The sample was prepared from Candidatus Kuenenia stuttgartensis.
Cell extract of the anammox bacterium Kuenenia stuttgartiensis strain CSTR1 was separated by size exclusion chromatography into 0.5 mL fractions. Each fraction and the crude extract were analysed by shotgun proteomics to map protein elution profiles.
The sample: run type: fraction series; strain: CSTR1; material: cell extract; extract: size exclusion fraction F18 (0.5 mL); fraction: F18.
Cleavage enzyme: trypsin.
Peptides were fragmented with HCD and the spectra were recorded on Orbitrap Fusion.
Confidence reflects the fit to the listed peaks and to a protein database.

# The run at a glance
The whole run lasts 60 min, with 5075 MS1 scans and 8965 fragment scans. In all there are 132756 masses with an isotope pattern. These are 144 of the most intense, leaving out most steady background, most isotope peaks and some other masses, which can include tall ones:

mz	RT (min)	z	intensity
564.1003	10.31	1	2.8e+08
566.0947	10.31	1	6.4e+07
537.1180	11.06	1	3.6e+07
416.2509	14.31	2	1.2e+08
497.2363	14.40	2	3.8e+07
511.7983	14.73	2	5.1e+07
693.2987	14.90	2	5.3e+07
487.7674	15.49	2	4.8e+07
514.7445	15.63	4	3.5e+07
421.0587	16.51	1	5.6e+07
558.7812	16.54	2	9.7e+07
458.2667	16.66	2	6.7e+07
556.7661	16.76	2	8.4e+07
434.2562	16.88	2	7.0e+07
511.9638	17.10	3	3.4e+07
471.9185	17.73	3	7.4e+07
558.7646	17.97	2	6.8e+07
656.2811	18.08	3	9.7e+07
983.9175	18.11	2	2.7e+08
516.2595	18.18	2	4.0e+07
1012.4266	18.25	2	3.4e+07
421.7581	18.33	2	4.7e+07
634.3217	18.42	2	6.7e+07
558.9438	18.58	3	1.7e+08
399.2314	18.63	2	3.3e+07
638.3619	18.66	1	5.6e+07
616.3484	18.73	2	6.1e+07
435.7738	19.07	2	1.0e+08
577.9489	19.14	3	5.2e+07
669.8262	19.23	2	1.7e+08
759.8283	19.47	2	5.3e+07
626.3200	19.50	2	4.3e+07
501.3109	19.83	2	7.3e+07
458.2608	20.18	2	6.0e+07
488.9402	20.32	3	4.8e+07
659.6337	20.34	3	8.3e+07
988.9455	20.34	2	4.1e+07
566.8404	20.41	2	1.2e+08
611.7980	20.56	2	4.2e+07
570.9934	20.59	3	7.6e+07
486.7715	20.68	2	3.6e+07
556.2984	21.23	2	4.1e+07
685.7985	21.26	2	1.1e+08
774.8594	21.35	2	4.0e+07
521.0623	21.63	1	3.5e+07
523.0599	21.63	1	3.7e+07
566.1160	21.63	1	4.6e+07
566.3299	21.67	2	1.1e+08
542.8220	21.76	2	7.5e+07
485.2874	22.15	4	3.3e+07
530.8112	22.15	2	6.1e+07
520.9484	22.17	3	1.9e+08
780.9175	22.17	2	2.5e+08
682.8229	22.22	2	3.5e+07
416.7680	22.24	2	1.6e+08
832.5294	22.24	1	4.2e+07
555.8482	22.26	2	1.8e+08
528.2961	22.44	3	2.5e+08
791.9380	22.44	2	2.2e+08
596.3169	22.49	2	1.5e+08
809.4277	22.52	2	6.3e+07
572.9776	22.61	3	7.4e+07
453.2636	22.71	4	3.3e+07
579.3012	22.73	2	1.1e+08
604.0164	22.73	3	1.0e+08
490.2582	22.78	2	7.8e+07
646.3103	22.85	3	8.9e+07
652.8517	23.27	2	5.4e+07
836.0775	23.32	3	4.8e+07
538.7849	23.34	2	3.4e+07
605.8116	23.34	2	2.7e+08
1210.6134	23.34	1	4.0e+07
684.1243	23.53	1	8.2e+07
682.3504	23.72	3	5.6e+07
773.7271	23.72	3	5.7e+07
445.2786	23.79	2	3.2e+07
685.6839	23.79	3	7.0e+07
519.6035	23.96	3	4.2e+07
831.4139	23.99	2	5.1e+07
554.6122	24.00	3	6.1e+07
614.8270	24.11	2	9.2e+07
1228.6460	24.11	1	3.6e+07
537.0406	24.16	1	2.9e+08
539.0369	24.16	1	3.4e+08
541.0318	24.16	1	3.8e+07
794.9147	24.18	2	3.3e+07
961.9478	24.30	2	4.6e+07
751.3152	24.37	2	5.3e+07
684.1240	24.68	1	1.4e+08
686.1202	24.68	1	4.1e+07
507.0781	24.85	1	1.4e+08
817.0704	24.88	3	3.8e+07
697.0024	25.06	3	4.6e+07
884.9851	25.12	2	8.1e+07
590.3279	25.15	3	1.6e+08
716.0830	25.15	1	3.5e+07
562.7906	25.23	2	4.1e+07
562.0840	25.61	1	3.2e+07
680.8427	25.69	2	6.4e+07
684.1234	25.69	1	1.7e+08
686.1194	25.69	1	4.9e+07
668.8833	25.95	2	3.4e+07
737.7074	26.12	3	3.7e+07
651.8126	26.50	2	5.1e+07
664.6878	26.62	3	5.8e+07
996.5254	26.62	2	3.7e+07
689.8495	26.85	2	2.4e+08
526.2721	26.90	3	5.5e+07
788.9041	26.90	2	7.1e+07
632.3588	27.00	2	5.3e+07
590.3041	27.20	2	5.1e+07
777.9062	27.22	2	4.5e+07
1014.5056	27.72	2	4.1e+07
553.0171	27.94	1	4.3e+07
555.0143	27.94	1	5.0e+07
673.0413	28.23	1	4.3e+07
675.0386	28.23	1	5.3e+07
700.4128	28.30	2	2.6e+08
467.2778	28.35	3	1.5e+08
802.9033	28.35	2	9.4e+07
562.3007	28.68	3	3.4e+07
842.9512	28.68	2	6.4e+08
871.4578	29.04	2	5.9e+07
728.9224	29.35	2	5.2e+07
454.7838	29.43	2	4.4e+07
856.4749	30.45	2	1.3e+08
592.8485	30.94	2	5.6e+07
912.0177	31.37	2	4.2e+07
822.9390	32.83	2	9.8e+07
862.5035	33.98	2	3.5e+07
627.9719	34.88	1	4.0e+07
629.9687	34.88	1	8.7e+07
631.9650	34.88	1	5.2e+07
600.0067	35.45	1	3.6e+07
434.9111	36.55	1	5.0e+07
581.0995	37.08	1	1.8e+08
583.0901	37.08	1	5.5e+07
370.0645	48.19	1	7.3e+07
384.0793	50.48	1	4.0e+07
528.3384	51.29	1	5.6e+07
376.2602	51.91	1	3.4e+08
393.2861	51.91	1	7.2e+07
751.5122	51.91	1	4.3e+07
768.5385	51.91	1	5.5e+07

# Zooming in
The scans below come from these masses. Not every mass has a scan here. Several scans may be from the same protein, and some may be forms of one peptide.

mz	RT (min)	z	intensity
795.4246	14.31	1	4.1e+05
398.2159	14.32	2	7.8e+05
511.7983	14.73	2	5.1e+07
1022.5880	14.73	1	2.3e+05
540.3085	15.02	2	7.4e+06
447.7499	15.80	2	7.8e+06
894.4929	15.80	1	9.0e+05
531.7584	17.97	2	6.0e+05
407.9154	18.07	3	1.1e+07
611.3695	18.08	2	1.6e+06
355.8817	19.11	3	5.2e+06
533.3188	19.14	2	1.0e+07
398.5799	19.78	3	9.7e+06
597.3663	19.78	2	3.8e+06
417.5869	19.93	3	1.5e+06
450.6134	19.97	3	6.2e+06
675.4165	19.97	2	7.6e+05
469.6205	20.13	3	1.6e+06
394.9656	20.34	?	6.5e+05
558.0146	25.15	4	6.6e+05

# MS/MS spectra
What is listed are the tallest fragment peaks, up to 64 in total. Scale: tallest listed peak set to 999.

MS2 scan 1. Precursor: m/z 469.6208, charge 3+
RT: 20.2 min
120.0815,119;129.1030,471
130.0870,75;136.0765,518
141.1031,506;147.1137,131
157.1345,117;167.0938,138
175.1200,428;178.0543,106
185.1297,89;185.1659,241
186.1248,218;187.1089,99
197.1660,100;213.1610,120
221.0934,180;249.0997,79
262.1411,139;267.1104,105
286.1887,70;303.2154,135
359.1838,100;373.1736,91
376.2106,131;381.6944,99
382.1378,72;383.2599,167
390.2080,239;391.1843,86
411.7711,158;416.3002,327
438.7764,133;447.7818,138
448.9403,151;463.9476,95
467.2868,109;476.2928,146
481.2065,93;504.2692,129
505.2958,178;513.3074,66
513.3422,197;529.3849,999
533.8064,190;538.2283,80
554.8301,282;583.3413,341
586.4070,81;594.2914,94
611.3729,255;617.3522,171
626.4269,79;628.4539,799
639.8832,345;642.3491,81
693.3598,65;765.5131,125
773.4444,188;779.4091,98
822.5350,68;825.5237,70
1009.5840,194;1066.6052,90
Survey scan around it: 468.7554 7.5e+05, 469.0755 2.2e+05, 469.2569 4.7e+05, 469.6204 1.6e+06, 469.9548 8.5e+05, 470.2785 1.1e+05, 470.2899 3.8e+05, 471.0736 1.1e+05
Fragment matches:
ion	m/z
y1 +R	175.1200
y2 +K	303.2154
y3 +I	416.3002
y4 +L	529.3849
y5 +V	628.4539
y6 +H	765.5131
y6(2+)	383.2599
y7(2+) +E	447.7818
y8 +D	1009.5840
y8(2+)	505.2958
y9(2+) +V	554.8301
y10(2+) +L	611.3729
b1 +[Carbamidomethyl]-K	186.1248
b4 +LVD	513.3074
b5 +E	642.3491
b6 +H	779.4091
b6(2+)	390.2080
y2-NH3	286.1887
y7-H2O(2+)	438.7764
b2-H2O(2+)	141.1031
b6-NH3(2+)	381.6944
parent-NH3(3+)	463.9476
internal-LV-CO	185.1659
internal-LV	213.1610
internal-EH-H2O	249.0997
internal-EH	267.1104
internal-DEH	382.1378
internal-VDEH	481.2065
Call: [Carbamidomethyl]-KLVDEHVLIKR
Assignment confidence: 70%
Next best: KLVD[Carbamidomethyl]EHVLIKR (prob. 5%)
The doubt is over which residue is modified.
Source protein: Hemerythrin HHE cation binding domain protein (KsCSTR_40340, Q1Q7N9, Kuenenia stuttgartiensis), if the peptide is right

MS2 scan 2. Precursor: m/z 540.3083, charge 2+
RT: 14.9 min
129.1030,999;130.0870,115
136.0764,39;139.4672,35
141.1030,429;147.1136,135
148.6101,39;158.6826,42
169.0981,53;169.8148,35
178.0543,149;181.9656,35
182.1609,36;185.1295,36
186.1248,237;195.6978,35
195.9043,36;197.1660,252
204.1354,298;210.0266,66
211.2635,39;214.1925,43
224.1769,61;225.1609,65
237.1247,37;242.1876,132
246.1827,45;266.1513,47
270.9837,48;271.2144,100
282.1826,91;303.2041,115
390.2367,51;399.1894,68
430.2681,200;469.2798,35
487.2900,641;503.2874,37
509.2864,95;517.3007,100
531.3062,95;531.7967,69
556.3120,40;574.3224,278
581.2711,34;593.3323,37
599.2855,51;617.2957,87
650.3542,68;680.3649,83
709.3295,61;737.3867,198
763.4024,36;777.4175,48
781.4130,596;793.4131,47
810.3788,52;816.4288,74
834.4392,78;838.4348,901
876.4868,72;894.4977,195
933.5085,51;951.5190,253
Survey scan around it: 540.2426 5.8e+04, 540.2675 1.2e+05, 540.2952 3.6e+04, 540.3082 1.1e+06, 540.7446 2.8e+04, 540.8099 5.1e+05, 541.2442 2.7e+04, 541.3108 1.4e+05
Fragment matches: -
Call: not identified

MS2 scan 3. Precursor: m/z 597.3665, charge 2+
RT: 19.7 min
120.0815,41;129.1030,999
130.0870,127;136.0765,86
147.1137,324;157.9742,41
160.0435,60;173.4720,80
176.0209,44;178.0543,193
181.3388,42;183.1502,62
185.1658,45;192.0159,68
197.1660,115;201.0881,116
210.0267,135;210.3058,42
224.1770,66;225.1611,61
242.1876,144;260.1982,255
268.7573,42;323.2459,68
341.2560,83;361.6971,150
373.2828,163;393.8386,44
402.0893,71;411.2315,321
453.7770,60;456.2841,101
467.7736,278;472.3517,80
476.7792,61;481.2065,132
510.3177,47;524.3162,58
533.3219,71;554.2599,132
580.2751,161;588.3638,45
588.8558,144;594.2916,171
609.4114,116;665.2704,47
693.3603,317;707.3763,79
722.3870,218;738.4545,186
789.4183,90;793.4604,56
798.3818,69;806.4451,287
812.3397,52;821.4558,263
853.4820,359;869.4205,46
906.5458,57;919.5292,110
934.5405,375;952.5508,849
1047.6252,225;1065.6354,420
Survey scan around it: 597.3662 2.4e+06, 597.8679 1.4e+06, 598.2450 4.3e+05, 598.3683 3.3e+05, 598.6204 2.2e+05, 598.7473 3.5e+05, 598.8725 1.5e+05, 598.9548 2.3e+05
Fragment matches:
ion	m/z
y1 +K	147.1137
y2 +I	260.1982
y3 +L	373.2828
y4 +V	472.3517
y5 +H	609.4114
y6 +E	738.4545
y7 +D	853.4820
y8 +V	952.5508
y8(2+)	476.7792
y9 +L	1065.6354
y9(2+)	533.3219
b2 +KL	242.1876
b3 +V	341.2560
b4 +D	456.2841
b6 +EH	722.3870
b6(2+)	361.6971
b7 +V	821.4558
b7(2+)	411.2315
b8 +L	934.5405
b8(2+)	467.7736
b9 +I	1047.6252
b9(2+)	524.3162
y1-H2O	129.1030
y1-NH3	130.0870
b2-H2O	224.1770
b2-NH3	225.1611
b3-H2O	323.2459
a7	793.4604
a8	906.5458
parent-H2O(2+)	588.3638
parent-NH3(2+)	588.8558
internal-VDEH	481.2065
Call: KLVDEHVLIK
Assignment confidence: 99%
Source protein: Hemerythrin HHE cation binding domain protein (KsCSTR_40340, Q1Q7N9, Kuenenia stuttgartiensis)

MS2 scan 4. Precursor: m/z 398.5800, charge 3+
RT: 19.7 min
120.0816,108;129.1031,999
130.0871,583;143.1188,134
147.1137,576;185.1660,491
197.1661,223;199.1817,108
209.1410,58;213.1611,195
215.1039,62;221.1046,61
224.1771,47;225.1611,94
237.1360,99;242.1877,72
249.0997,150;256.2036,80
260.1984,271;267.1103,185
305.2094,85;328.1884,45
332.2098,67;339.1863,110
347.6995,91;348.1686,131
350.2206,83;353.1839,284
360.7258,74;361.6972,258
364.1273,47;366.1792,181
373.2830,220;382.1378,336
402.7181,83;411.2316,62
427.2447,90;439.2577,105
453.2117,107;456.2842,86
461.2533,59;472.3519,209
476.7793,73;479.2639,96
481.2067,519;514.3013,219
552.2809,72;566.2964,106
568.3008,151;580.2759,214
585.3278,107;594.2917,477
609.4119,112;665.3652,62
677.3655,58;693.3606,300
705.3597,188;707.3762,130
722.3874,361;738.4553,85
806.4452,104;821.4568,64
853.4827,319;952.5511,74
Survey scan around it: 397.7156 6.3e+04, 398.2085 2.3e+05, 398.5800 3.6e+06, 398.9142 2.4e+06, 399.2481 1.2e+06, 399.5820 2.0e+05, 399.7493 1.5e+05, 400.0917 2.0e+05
Same neutral mass as scan 3, at another charge and at about the same time. The peaks in common include scan 3's y2, y3, y4, y5, y6, y7, y8 and y8(2+).
Fragment matches:
ion	m/z
y1 +K	147.1137
y2 +I	260.1984
y3 +L	373.2830
y4 +V	472.3519
y5 +H	609.4119
y5(2+)	305.2094
y6 +E	738.4553
y7 +D	853.4827
y7(2+)	427.2447
y8 +V	952.5511
y8(2+)	476.7793
b2 +KL	242.1877
b4 +VD	456.2842
b5 +E	585.3278
b6 +H	722.3874
b6(2+)	361.6972
b7 +V	821.4568
b7(2+)	411.2316
y1-H2O	129.1031
y1-NH3	130.0871
y6-H2O(2+)	360.7258
b2-H2O	224.1771
b2-NH3	225.1611
b4-NH3	439.2577
b5-NH3	568.3008
b6-NH3	705.3597
b6-NH3(2+)	353.1839
b7-NH3(2+)	402.7181
internal-LV-CO	185.1660
internal-HV-CO	209.1410
internal-LV	213.1611
internal-VD	215.1039
internal-HV	237.1360
internal-EH-H2O	249.0997
internal-EH	267.1103
internal-LVD	328.1884
internal-EHV-H2O	348.1686
internal-HVL	350.2206
internal-DEH-H2O	364.1273
internal-EHV	366.1792
internal-DEH	382.1378
internal-EHVL	479.2639
internal-VDEH	481.2067
Call: KLVDEHVLIK
Assignment confidence: 99%
Source protein: Hemerythrin HHE cation binding domain protein (KsCSTR_40340, Q1Q7N9, Kuenenia stuttgartiensis)

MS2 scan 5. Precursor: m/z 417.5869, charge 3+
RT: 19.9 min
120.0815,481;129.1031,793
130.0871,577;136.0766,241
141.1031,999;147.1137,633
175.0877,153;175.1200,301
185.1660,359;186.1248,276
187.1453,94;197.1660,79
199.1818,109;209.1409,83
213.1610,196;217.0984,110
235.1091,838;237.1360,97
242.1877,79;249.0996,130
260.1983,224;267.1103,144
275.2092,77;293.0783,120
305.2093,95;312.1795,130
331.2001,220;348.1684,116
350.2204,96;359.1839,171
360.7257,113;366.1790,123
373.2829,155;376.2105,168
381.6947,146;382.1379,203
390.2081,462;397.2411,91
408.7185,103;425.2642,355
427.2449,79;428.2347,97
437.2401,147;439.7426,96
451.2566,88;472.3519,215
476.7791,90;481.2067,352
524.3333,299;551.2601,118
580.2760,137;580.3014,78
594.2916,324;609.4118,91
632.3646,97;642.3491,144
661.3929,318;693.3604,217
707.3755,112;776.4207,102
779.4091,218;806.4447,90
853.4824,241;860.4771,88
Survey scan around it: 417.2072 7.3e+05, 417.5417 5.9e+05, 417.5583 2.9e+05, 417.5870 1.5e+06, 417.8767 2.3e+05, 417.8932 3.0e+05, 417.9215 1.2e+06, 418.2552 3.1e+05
Relative to scan 3, this peptide measures about 57.02 Da heavier. Shared peaks include that scan's y1, y2, y3, y4, y5, y7 and y8(2+). Shifted by that mass, divided by the ion's charge: that scan's b6 to 779.4091, b6(2+) to 390.2081, b7(2+) to 439.7426.
Fragment matches:
ion	m/z
y1 +K	147.1137
y2 +I	260.1983
y3 +L	373.2829
y3(2+)	187.1453
y4 +V	472.3519
y5 +H	609.4118
y5(2+)	305.2093
y7 +DE	853.4824
y7(2+)	427.2449
y8(2+) +V	476.7791
b1 +[Carbamidomethyl]-K	186.1248
b5	642.3491
b6 +H	779.4091
b6(2+)	390.2081
b7(2+) +V	439.7426
y1-H2O	129.1031
y1-NH3	130.0871
y2-H2O	242.1877
y6-H2O(2+)	360.7257
b2-H2O(2+)	141.1031
b6-NH3(2+)	381.6947
internal-EHV-H2O	348.1684
internal-HVL	350.2204
internal-EHV	366.1790
internal-DEH	382.1379
internal-VDEH	481.2067
Call: [Carbamidomethyl]-KLVDEHVLIK
Assignment confidence: 75%
Next best: K[Carbamidomethyl]LVDEHVLIK (prob. 15%)
The doubt is over which residue is modified.
Source protein: Hemerythrin HHE cation binding domain protein (KsCSTR_40340, Q1Q7N9, Kuenenia stuttgartiensis)

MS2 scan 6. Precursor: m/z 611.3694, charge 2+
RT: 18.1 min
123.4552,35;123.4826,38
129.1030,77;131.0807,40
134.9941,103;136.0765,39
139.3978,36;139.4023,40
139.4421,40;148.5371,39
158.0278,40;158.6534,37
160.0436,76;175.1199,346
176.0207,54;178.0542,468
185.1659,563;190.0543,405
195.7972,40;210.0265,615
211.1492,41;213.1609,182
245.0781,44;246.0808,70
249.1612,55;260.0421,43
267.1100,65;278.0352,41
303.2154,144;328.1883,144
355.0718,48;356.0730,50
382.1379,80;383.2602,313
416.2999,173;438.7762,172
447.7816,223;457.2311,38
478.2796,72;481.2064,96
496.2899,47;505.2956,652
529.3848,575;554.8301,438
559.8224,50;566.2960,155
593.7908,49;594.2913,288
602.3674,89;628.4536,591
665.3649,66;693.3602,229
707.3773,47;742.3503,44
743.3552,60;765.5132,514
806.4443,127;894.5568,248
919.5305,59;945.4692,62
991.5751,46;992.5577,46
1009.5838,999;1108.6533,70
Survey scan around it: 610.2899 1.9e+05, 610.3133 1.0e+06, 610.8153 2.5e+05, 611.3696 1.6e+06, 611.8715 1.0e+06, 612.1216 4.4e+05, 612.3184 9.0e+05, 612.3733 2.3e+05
Fragment matches:
ion	m/z
y1 +R	175.1199
y2 +K	303.2154
y3 +I	416.2999
y4 +L	529.3848
y5 +V	628.4536
y6 +H	765.5132
y6(2+)	383.2602
y7 +E	894.5568
y7(2+)	447.7816
y8 +D	1009.5838
y8(2+)	505.2956
y9 +V	1108.6533
y9(2+)	554.8301
b2 +LV	213.1609
b3 +D	328.1883
b4 +E	457.2311
b5 +H	594.2913
b6 +V	693.3602
b7 +L	806.4443
b8 +I	919.5305
y7-H2O(2+)	438.7762
y8-H2O	991.5751
y8-NH3	992.5577
y8-H2O(2+)	496.2899
a2	185.1659
a5	566.2960
a6	665.3649
parent-H2O(2+)	602.3674
internal-DE	245.0781
internal-EH	267.1100
internal-DEH	382.1379
internal-VDEH	481.2064
Call: LVDEHVLIKR
Assignment confidence: 99%
Source protein: Hemerythrin HHE cation binding domain protein (KsCSTR_40340, Q1Q7N9, Kuenenia stuttgartiensis)

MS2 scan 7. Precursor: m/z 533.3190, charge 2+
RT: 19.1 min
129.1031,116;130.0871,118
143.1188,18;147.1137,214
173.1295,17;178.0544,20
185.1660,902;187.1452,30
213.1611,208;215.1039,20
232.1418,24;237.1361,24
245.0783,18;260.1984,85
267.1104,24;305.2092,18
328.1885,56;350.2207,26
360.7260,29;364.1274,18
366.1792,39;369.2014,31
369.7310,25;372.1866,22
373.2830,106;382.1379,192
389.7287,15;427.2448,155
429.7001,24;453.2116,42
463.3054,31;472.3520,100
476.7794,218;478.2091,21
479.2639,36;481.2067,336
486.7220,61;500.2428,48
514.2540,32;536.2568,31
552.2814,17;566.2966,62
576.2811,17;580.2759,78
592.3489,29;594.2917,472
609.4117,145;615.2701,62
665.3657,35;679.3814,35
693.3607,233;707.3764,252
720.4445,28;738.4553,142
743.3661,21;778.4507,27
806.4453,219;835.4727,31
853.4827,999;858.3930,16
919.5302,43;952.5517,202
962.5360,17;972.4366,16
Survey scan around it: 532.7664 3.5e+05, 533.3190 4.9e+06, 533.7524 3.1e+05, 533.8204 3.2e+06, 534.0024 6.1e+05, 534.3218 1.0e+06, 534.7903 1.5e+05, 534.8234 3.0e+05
Relative to scan 4, this peptide measures about 128.09 Da lighter. Recurring here: that scan's y4, y5, y5(2+), y6, y7, y7(2+), y8 and y8(2+). Moved by the same mass: scan 4's b4 to 328.1885 (b3 here), b6 to 594.2917 (b5 here), b7 to 693.3607 (b6 here).
Fragment matches:
ion	m/z
y1 +K	147.1137
y2 +I	260.1984
y3 +L	373.2830
y4 +V	472.3520
y5 +H	609.4117
y5(2+)	305.2092
y6 +E	738.4553
y6(2+)	369.7310
y7 +D	853.4827
y7(2+)	427.2448
y8 +V	952.5517
y8(2+)	476.7794
b2 +LV	213.1611
b3 +D	328.1885
b5 +EH	594.2917
b6 +V	693.3607
b7 +L	806.4453
b8 +I	919.5302
y1-H2O	129.1031
y1-NH3	130.0871
y6-H2O	720.4445
y6-H2O(2+)	360.7260
y7-H2O	835.4727
b5-H2O	576.2811
a2	185.1660
a5	566.2966
a6	665.3657
a7	778.4507
internal-VD	215.1039
internal-HV	237.1361
internal-DE	245.0783
internal-EH	267.1104
internal-HVL	350.2207
internal-DEH-H2O	364.1274
internal-EHV	366.1792
internal-DEH	382.1379
internal-HVLI	463.3054
internal-EHVL	479.2639
internal-VDEH	481.2067
Call: LVDEHVLIK
Assignment confidence: 99%
Source protein: Hemerythrin HHE cation binding domain protein (KsCSTR_40340, Q1Q7N9, Kuenenia stuttgartiensis)

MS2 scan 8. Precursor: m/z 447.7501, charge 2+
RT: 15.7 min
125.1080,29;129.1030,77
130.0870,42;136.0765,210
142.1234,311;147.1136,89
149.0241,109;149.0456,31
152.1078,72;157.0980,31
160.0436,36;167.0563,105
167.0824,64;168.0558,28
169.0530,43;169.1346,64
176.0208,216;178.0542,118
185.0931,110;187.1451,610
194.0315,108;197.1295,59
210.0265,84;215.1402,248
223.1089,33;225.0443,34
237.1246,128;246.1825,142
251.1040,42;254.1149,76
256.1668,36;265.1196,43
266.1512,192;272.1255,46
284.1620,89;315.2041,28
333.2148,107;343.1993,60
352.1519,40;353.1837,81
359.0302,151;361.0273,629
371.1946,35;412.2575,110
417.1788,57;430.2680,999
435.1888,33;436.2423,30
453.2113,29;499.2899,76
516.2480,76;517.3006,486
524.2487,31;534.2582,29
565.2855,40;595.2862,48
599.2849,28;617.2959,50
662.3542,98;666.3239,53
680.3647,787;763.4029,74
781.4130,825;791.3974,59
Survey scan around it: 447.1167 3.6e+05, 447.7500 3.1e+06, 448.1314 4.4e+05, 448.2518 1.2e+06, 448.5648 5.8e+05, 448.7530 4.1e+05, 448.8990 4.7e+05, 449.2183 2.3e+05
Fragment matches:
ion	m/z
y1 +K	147.1136
y2 +V	246.1825
y3 +S	333.2148
y4 +P	430.2680
y5 +S	517.3006
y6 +Y	680.3647
y7 +T	781.4130
b2 +IT	215.1402
y1-H2O	129.1030
y1-NH3	130.0870
y3-H2O	315.2041
y4-H2O	412.2575
y5-H2O	499.2899
y6-H2O	662.3542
y7-H2O	763.4029
b2-H2O	197.1295
a2	187.1451
internal-SP-CO	157.0980
internal-SP-H2O	167.0824
internal-SP	185.0931
internal-YS-CO	223.1089
internal-TY-CO	237.1246
internal-YS	251.1040
internal-SPS-H2O	254.1149
internal-TY	265.1196
internal-PSV-H2O	266.1512
internal-SPS	272.1255
internal-PSV	284.1620
internal-TYS	352.1519
internal-SPSV	371.1946
internal-YSPS	435.1888
Y immonium	136.0765
Call: ITYSPSVK
Assignment confidence: 99%
Source protein: Hemerythrin HHE cation binding domain protein (KsCSTR_40340, Q1Q7N9, Kuenenia stuttgartiensis)

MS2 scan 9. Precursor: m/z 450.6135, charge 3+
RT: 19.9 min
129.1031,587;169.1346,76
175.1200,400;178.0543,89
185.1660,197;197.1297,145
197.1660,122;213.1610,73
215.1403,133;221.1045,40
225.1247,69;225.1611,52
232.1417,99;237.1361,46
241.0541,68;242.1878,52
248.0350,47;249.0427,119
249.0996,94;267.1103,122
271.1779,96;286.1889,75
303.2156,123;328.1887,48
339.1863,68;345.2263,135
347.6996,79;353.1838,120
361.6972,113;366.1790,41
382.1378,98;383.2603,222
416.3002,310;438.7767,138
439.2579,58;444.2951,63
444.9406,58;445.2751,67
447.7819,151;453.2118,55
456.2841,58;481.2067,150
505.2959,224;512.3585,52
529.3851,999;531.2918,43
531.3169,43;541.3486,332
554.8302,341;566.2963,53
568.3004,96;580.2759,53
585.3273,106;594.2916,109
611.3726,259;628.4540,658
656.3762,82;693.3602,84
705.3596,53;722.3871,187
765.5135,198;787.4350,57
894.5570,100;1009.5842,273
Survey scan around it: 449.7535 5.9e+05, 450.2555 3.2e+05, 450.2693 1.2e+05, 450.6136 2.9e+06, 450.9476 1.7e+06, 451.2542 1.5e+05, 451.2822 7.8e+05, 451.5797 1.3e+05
Against scan 6, this peptide measures about 128.09 Da heavier. The peaks in common include that scan's y5, y6, y6(2+), y7, y7(2+), y8, y8(2+) and y9(2+). Shifted by that mass: scan 6's b3 to 456.2841 (b4 here), b4 to 585.3273 (b5 here), b5 to 722.3871 (b6 here).
Fragment matches:
ion	m/z
y1 +R	175.1200
y2 +K	303.2156
y3 +I	416.3002
y4 +L	529.3851
y5 +V	628.4540
y6 +H	765.5135
y6(2+)	383.2603
y7 +E	894.5570
y7(2+)	447.7819
y8 +D	1009.5842
y8(2+)	505.2959
y9(2+) +V	554.8302
y10(2+) +L	611.3726
b2 +KL	242.1878
b4 +VD	456.2841
b5 +E	585.3273
b6 +H	722.3871
b6(2+)	361.6972
y2-NH3	286.1889
y4-NH3	512.3585
y7-H2O(2+)	438.7767
b2-NH3	225.1611
b4-NH3	439.2579
b5-NH3	568.3004
b6-NH3	705.3596
b6-NH3(2+)	353.1838
parent-NH3(3+)	444.9406
internal-LV-CO	185.1660
internal-LV	213.1610
internal-HV	237.1361
internal-EH-H2O	249.0996
internal-EH	267.1103
internal-LVD	328.1887
internal-EHV	366.1790
internal-DEH	382.1378
internal-VDEH	481.2067
parent-NH3(3+)+i	445.2751
Call: KLVDEHVLIKR
Assignment confidence: 99%
Source protein: Hemerythrin HHE cation binding domain protein (KsCSTR_40340, Q1Q7N9, Kuenenia stuttgartiensis)

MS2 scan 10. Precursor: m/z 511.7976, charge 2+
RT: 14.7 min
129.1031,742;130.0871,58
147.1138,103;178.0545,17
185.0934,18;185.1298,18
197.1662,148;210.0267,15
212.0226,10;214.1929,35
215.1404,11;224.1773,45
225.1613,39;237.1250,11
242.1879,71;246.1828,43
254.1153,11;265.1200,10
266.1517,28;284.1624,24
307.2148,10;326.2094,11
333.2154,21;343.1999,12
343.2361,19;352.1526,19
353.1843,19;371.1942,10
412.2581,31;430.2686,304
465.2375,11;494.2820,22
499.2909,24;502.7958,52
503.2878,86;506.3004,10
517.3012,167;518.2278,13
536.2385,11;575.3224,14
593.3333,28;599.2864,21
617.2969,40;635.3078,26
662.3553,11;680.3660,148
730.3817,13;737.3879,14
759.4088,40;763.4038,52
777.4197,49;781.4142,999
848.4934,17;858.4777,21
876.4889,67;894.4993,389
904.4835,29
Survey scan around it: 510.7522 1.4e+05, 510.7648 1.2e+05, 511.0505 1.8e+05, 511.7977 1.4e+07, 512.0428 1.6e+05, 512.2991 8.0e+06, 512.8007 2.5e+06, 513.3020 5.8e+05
Against scan 8, the neutral mass is about 128.10 Da heavier. Recurring here: that scan's y1, y2, y3, y4, y5, y6 and y7. Moved by the same mass: that scan's b2 to 343.2361 (b3 here).
Fragment matches:
ion	m/z
y1 +K	147.1138
y2 +V	246.1828
y3 +S	333.2154
y4 +P	430.2686
y5 +S	517.3012
y6 +Y	680.3660
y7 +T	781.4142
y8 +I	894.4993
b2 +KI	242.1879
b3 +T	343.2361
b4 +Y	506.3004
b5 +S	593.3333
b7 +PS	777.4197
b8 +V	876.4889
y1-H2O	129.1031
y1-NH3	130.0871
y4-H2O	412.2581
y5-H2O	499.2909
y6-H2O	662.3553
y7-H2O	763.4038
b2-H2O	224.1773
b2-NH3	225.1613
b3-NH3	326.2094
b5-H2O	575.3224
b7-H2O	759.4088
b8-H2O	858.4777
a2	214.1929
a8	848.4934
parent-H2O(2+)	502.7958
parent-NH3(2+)	503.2878
internal-SP	185.0934
internal-IT	215.1404
internal-TY-CO	237.1250
internal-TY	265.1200
internal-PSV-H2O	266.1517
internal-PSV	284.1624
internal-TYS	352.1526
internal-SPSV	371.1942
internal-ITYS	465.2375
Call: KITYSPSVK
Assignment confidence: 99%
Source protein: Hemerythrin HHE cation binding domain protein (KsCSTR_40340, Q1Q7N9, Kuenenia stuttgartiensis)

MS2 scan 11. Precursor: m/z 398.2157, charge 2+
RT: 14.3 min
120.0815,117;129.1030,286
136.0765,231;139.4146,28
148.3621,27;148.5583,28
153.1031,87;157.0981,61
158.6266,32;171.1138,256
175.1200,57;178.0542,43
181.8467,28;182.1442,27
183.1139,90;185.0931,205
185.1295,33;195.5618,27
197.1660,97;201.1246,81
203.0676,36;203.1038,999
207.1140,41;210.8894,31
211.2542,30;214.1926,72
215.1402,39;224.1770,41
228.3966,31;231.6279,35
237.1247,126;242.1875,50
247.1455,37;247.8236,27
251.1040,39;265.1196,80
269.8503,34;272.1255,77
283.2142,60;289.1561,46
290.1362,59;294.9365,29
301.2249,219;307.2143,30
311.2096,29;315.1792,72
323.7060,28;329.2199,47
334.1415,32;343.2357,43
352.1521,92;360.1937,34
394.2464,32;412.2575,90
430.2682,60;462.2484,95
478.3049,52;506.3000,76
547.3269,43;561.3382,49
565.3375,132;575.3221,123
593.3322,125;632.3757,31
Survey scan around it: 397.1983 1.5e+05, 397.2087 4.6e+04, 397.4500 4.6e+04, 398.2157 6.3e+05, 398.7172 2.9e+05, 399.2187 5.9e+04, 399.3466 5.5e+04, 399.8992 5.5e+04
Against scan 10, the neutral mass is about 227.16 Da lighter. Recurring here: that scan's b2, b3, b4 and b5. Moved by the same mass: that scan's y4 to 203.1038 (y2 here), y5 to 290.1362 (y3 here).
Fragment matches:
ion	m/z
y2 +PS	203.1038
y3 +S	290.1362
b2 +KI	242.1875
b3 +T	343.2357
b4 +Y	506.3000
b5 +S	593.3322
y2-H2O	185.0931
y3-H2O	272.1255
b2-H2O	224.1770
b5-H2O	575.3221
a2	214.1926
a4	478.3049
a5	565.3375
internal-TYS-H2O	334.1415
internal-TYS	352.1521
Y immonium	136.0765
Call: KITYSPS
Assignment confidence: 90%
Source protein: Hemerythrin HHE cation binding domain protein (KsCSTR_40340, Q1Q7N9, Kuenenia stuttgartiensis)

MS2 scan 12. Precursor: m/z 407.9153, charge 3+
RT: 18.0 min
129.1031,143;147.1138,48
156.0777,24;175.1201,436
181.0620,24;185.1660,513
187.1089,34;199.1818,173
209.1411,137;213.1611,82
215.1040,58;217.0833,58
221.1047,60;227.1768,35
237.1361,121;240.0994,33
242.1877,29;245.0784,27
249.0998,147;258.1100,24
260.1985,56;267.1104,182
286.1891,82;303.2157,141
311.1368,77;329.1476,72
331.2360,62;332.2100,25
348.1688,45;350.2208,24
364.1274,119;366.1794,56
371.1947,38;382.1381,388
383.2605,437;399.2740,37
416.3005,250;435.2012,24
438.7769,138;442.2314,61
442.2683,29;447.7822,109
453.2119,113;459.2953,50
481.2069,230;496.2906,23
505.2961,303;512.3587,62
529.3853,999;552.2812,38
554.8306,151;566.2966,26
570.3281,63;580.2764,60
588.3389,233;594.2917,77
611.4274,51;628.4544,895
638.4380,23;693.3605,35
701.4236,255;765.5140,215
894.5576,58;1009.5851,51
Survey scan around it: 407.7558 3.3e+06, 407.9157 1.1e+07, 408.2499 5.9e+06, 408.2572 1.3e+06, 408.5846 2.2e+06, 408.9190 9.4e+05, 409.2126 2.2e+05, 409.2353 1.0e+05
The same neutral mass as scan 6, in a different charge state and at about the same time. The peaks in common include scan 6's y5, y6, y6(2+), y7, y7(2+), y8, y8(2+) and y9(2+).
Fragment matches:
ion	m/z
y1 +R	175.1201
y2 +K	303.2157
y3 +I	416.3005
y4 +L	529.3853
y5 +V	628.4544
y6 +H	765.5140
y6(2+)	383.2605
y7 +E	894.5576
y7(2+)	447.7822
y8 +D	1009.5851
y8(2+)	505.2961
y9(2+) +V	554.8306
b2 +LV	213.1611
b5 +DEH	594.2917
b6 +V	693.3605
y2-NH3	286.1891
y3-NH3	399.2740
y4-NH3	512.3587
y5-NH3	611.4274
y7-H2O(2+)	438.7769
y8-H2O(2+)	496.2906
a2	185.1660
a5	566.2966
internal-VD-CO	187.1089
internal-LI-CO	199.1818
internal-HV-CO	209.1411
internal-VD	215.1040
internal-DE-CO	217.0833
internal-LI	227.1768
internal-HV	237.1361
internal-IK	242.1877
internal-DE	245.0784
internal-EH-H2O	249.0998
internal-EH	267.1104
internal-EHV-H2O	348.1688
internal-HVL	350.2208
internal-DEH-H2O	364.1274
internal-EHV	366.1794
internal-DEH	382.1381
internal-VDEH	481.2069
Call: LVDEHVLIKR
Assignment confidence: 99%
Source protein: Hemerythrin HHE cation binding domain protein (KsCSTR_40340, Q1Q7N9, Kuenenia stuttgartiensis)

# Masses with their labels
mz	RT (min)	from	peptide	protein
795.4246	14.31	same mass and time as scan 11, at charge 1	KITYSPS	Hemerythrin HHE cation binding domain protein (Q1Q7N9)
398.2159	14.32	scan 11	KITYSPS	Hemerythrin HHE cation binding domain protein (Q1Q7N9)
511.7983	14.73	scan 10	KITYSPSVK	Hemerythrin HHE cation binding domain protein (Q1Q7N9)
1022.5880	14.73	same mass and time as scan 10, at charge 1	KITYSPSVK	Hemerythrin HHE cation binding domain protein (Q1Q7N9)
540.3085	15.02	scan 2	unassigned	-
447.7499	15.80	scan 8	ITYSPSVK	Hemerythrin HHE cation binding domain protein (Q1Q7N9)
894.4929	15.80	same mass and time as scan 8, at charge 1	ITYSPSVK	Hemerythrin HHE cation binding domain protein (Q1Q7N9)
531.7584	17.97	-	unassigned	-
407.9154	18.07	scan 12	LVDEHVLIKR	Hemerythrin HHE cation binding domain protein (Q1Q7N9)
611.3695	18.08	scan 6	LVDEHVLIKR	Hemerythrin HHE cation binding domain protein (Q1Q7N9)
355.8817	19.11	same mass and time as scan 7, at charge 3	LVDEHVLIK	Hemerythrin HHE cation binding domain protein (Q1Q7N9)
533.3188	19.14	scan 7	LVDEHVLIK	Hemerythrin HHE cation binding domain protein (Q1Q7N9)
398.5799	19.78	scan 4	KLVDEHVLIK	Hemerythrin HHE cation binding domain protein (Q1Q7N9)
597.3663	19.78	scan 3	KLVDEHVLIK	Hemerythrin HHE cation binding domain protein (Q1Q7N9)
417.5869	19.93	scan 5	[Carbamidomethyl]-KLVDEHVLIK (site uncertain)	Hemerythrin HHE cation binding domain protein (Q1Q7N9)
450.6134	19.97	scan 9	KLVDEHVLIKR	Hemerythrin HHE cation binding domain protein (Q1Q7N9)
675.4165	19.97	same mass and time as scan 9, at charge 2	KLVDEHVLIKR	Hemerythrin HHE cation binding domain protein (Q1Q7N9)
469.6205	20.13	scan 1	[Carbamidomethyl]-KLVDEHVLIKR (uncertain)	Hemerythrin HHE cation binding domain protein (Q1Q7N9), if the peptide is right
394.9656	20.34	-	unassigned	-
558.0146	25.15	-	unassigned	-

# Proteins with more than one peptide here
- Scans 3, 4, 5, 6, 7, 8, 9, 10, 11 and 12: 7 peptides of Hemerythrin HHE cation binding domain protein (KsCSTR_40340, Q1Q7N9, Kuenenia stuttgartiensis). These scans cover residues 86-105 of its 265 residues. Scan 1 may belong here too.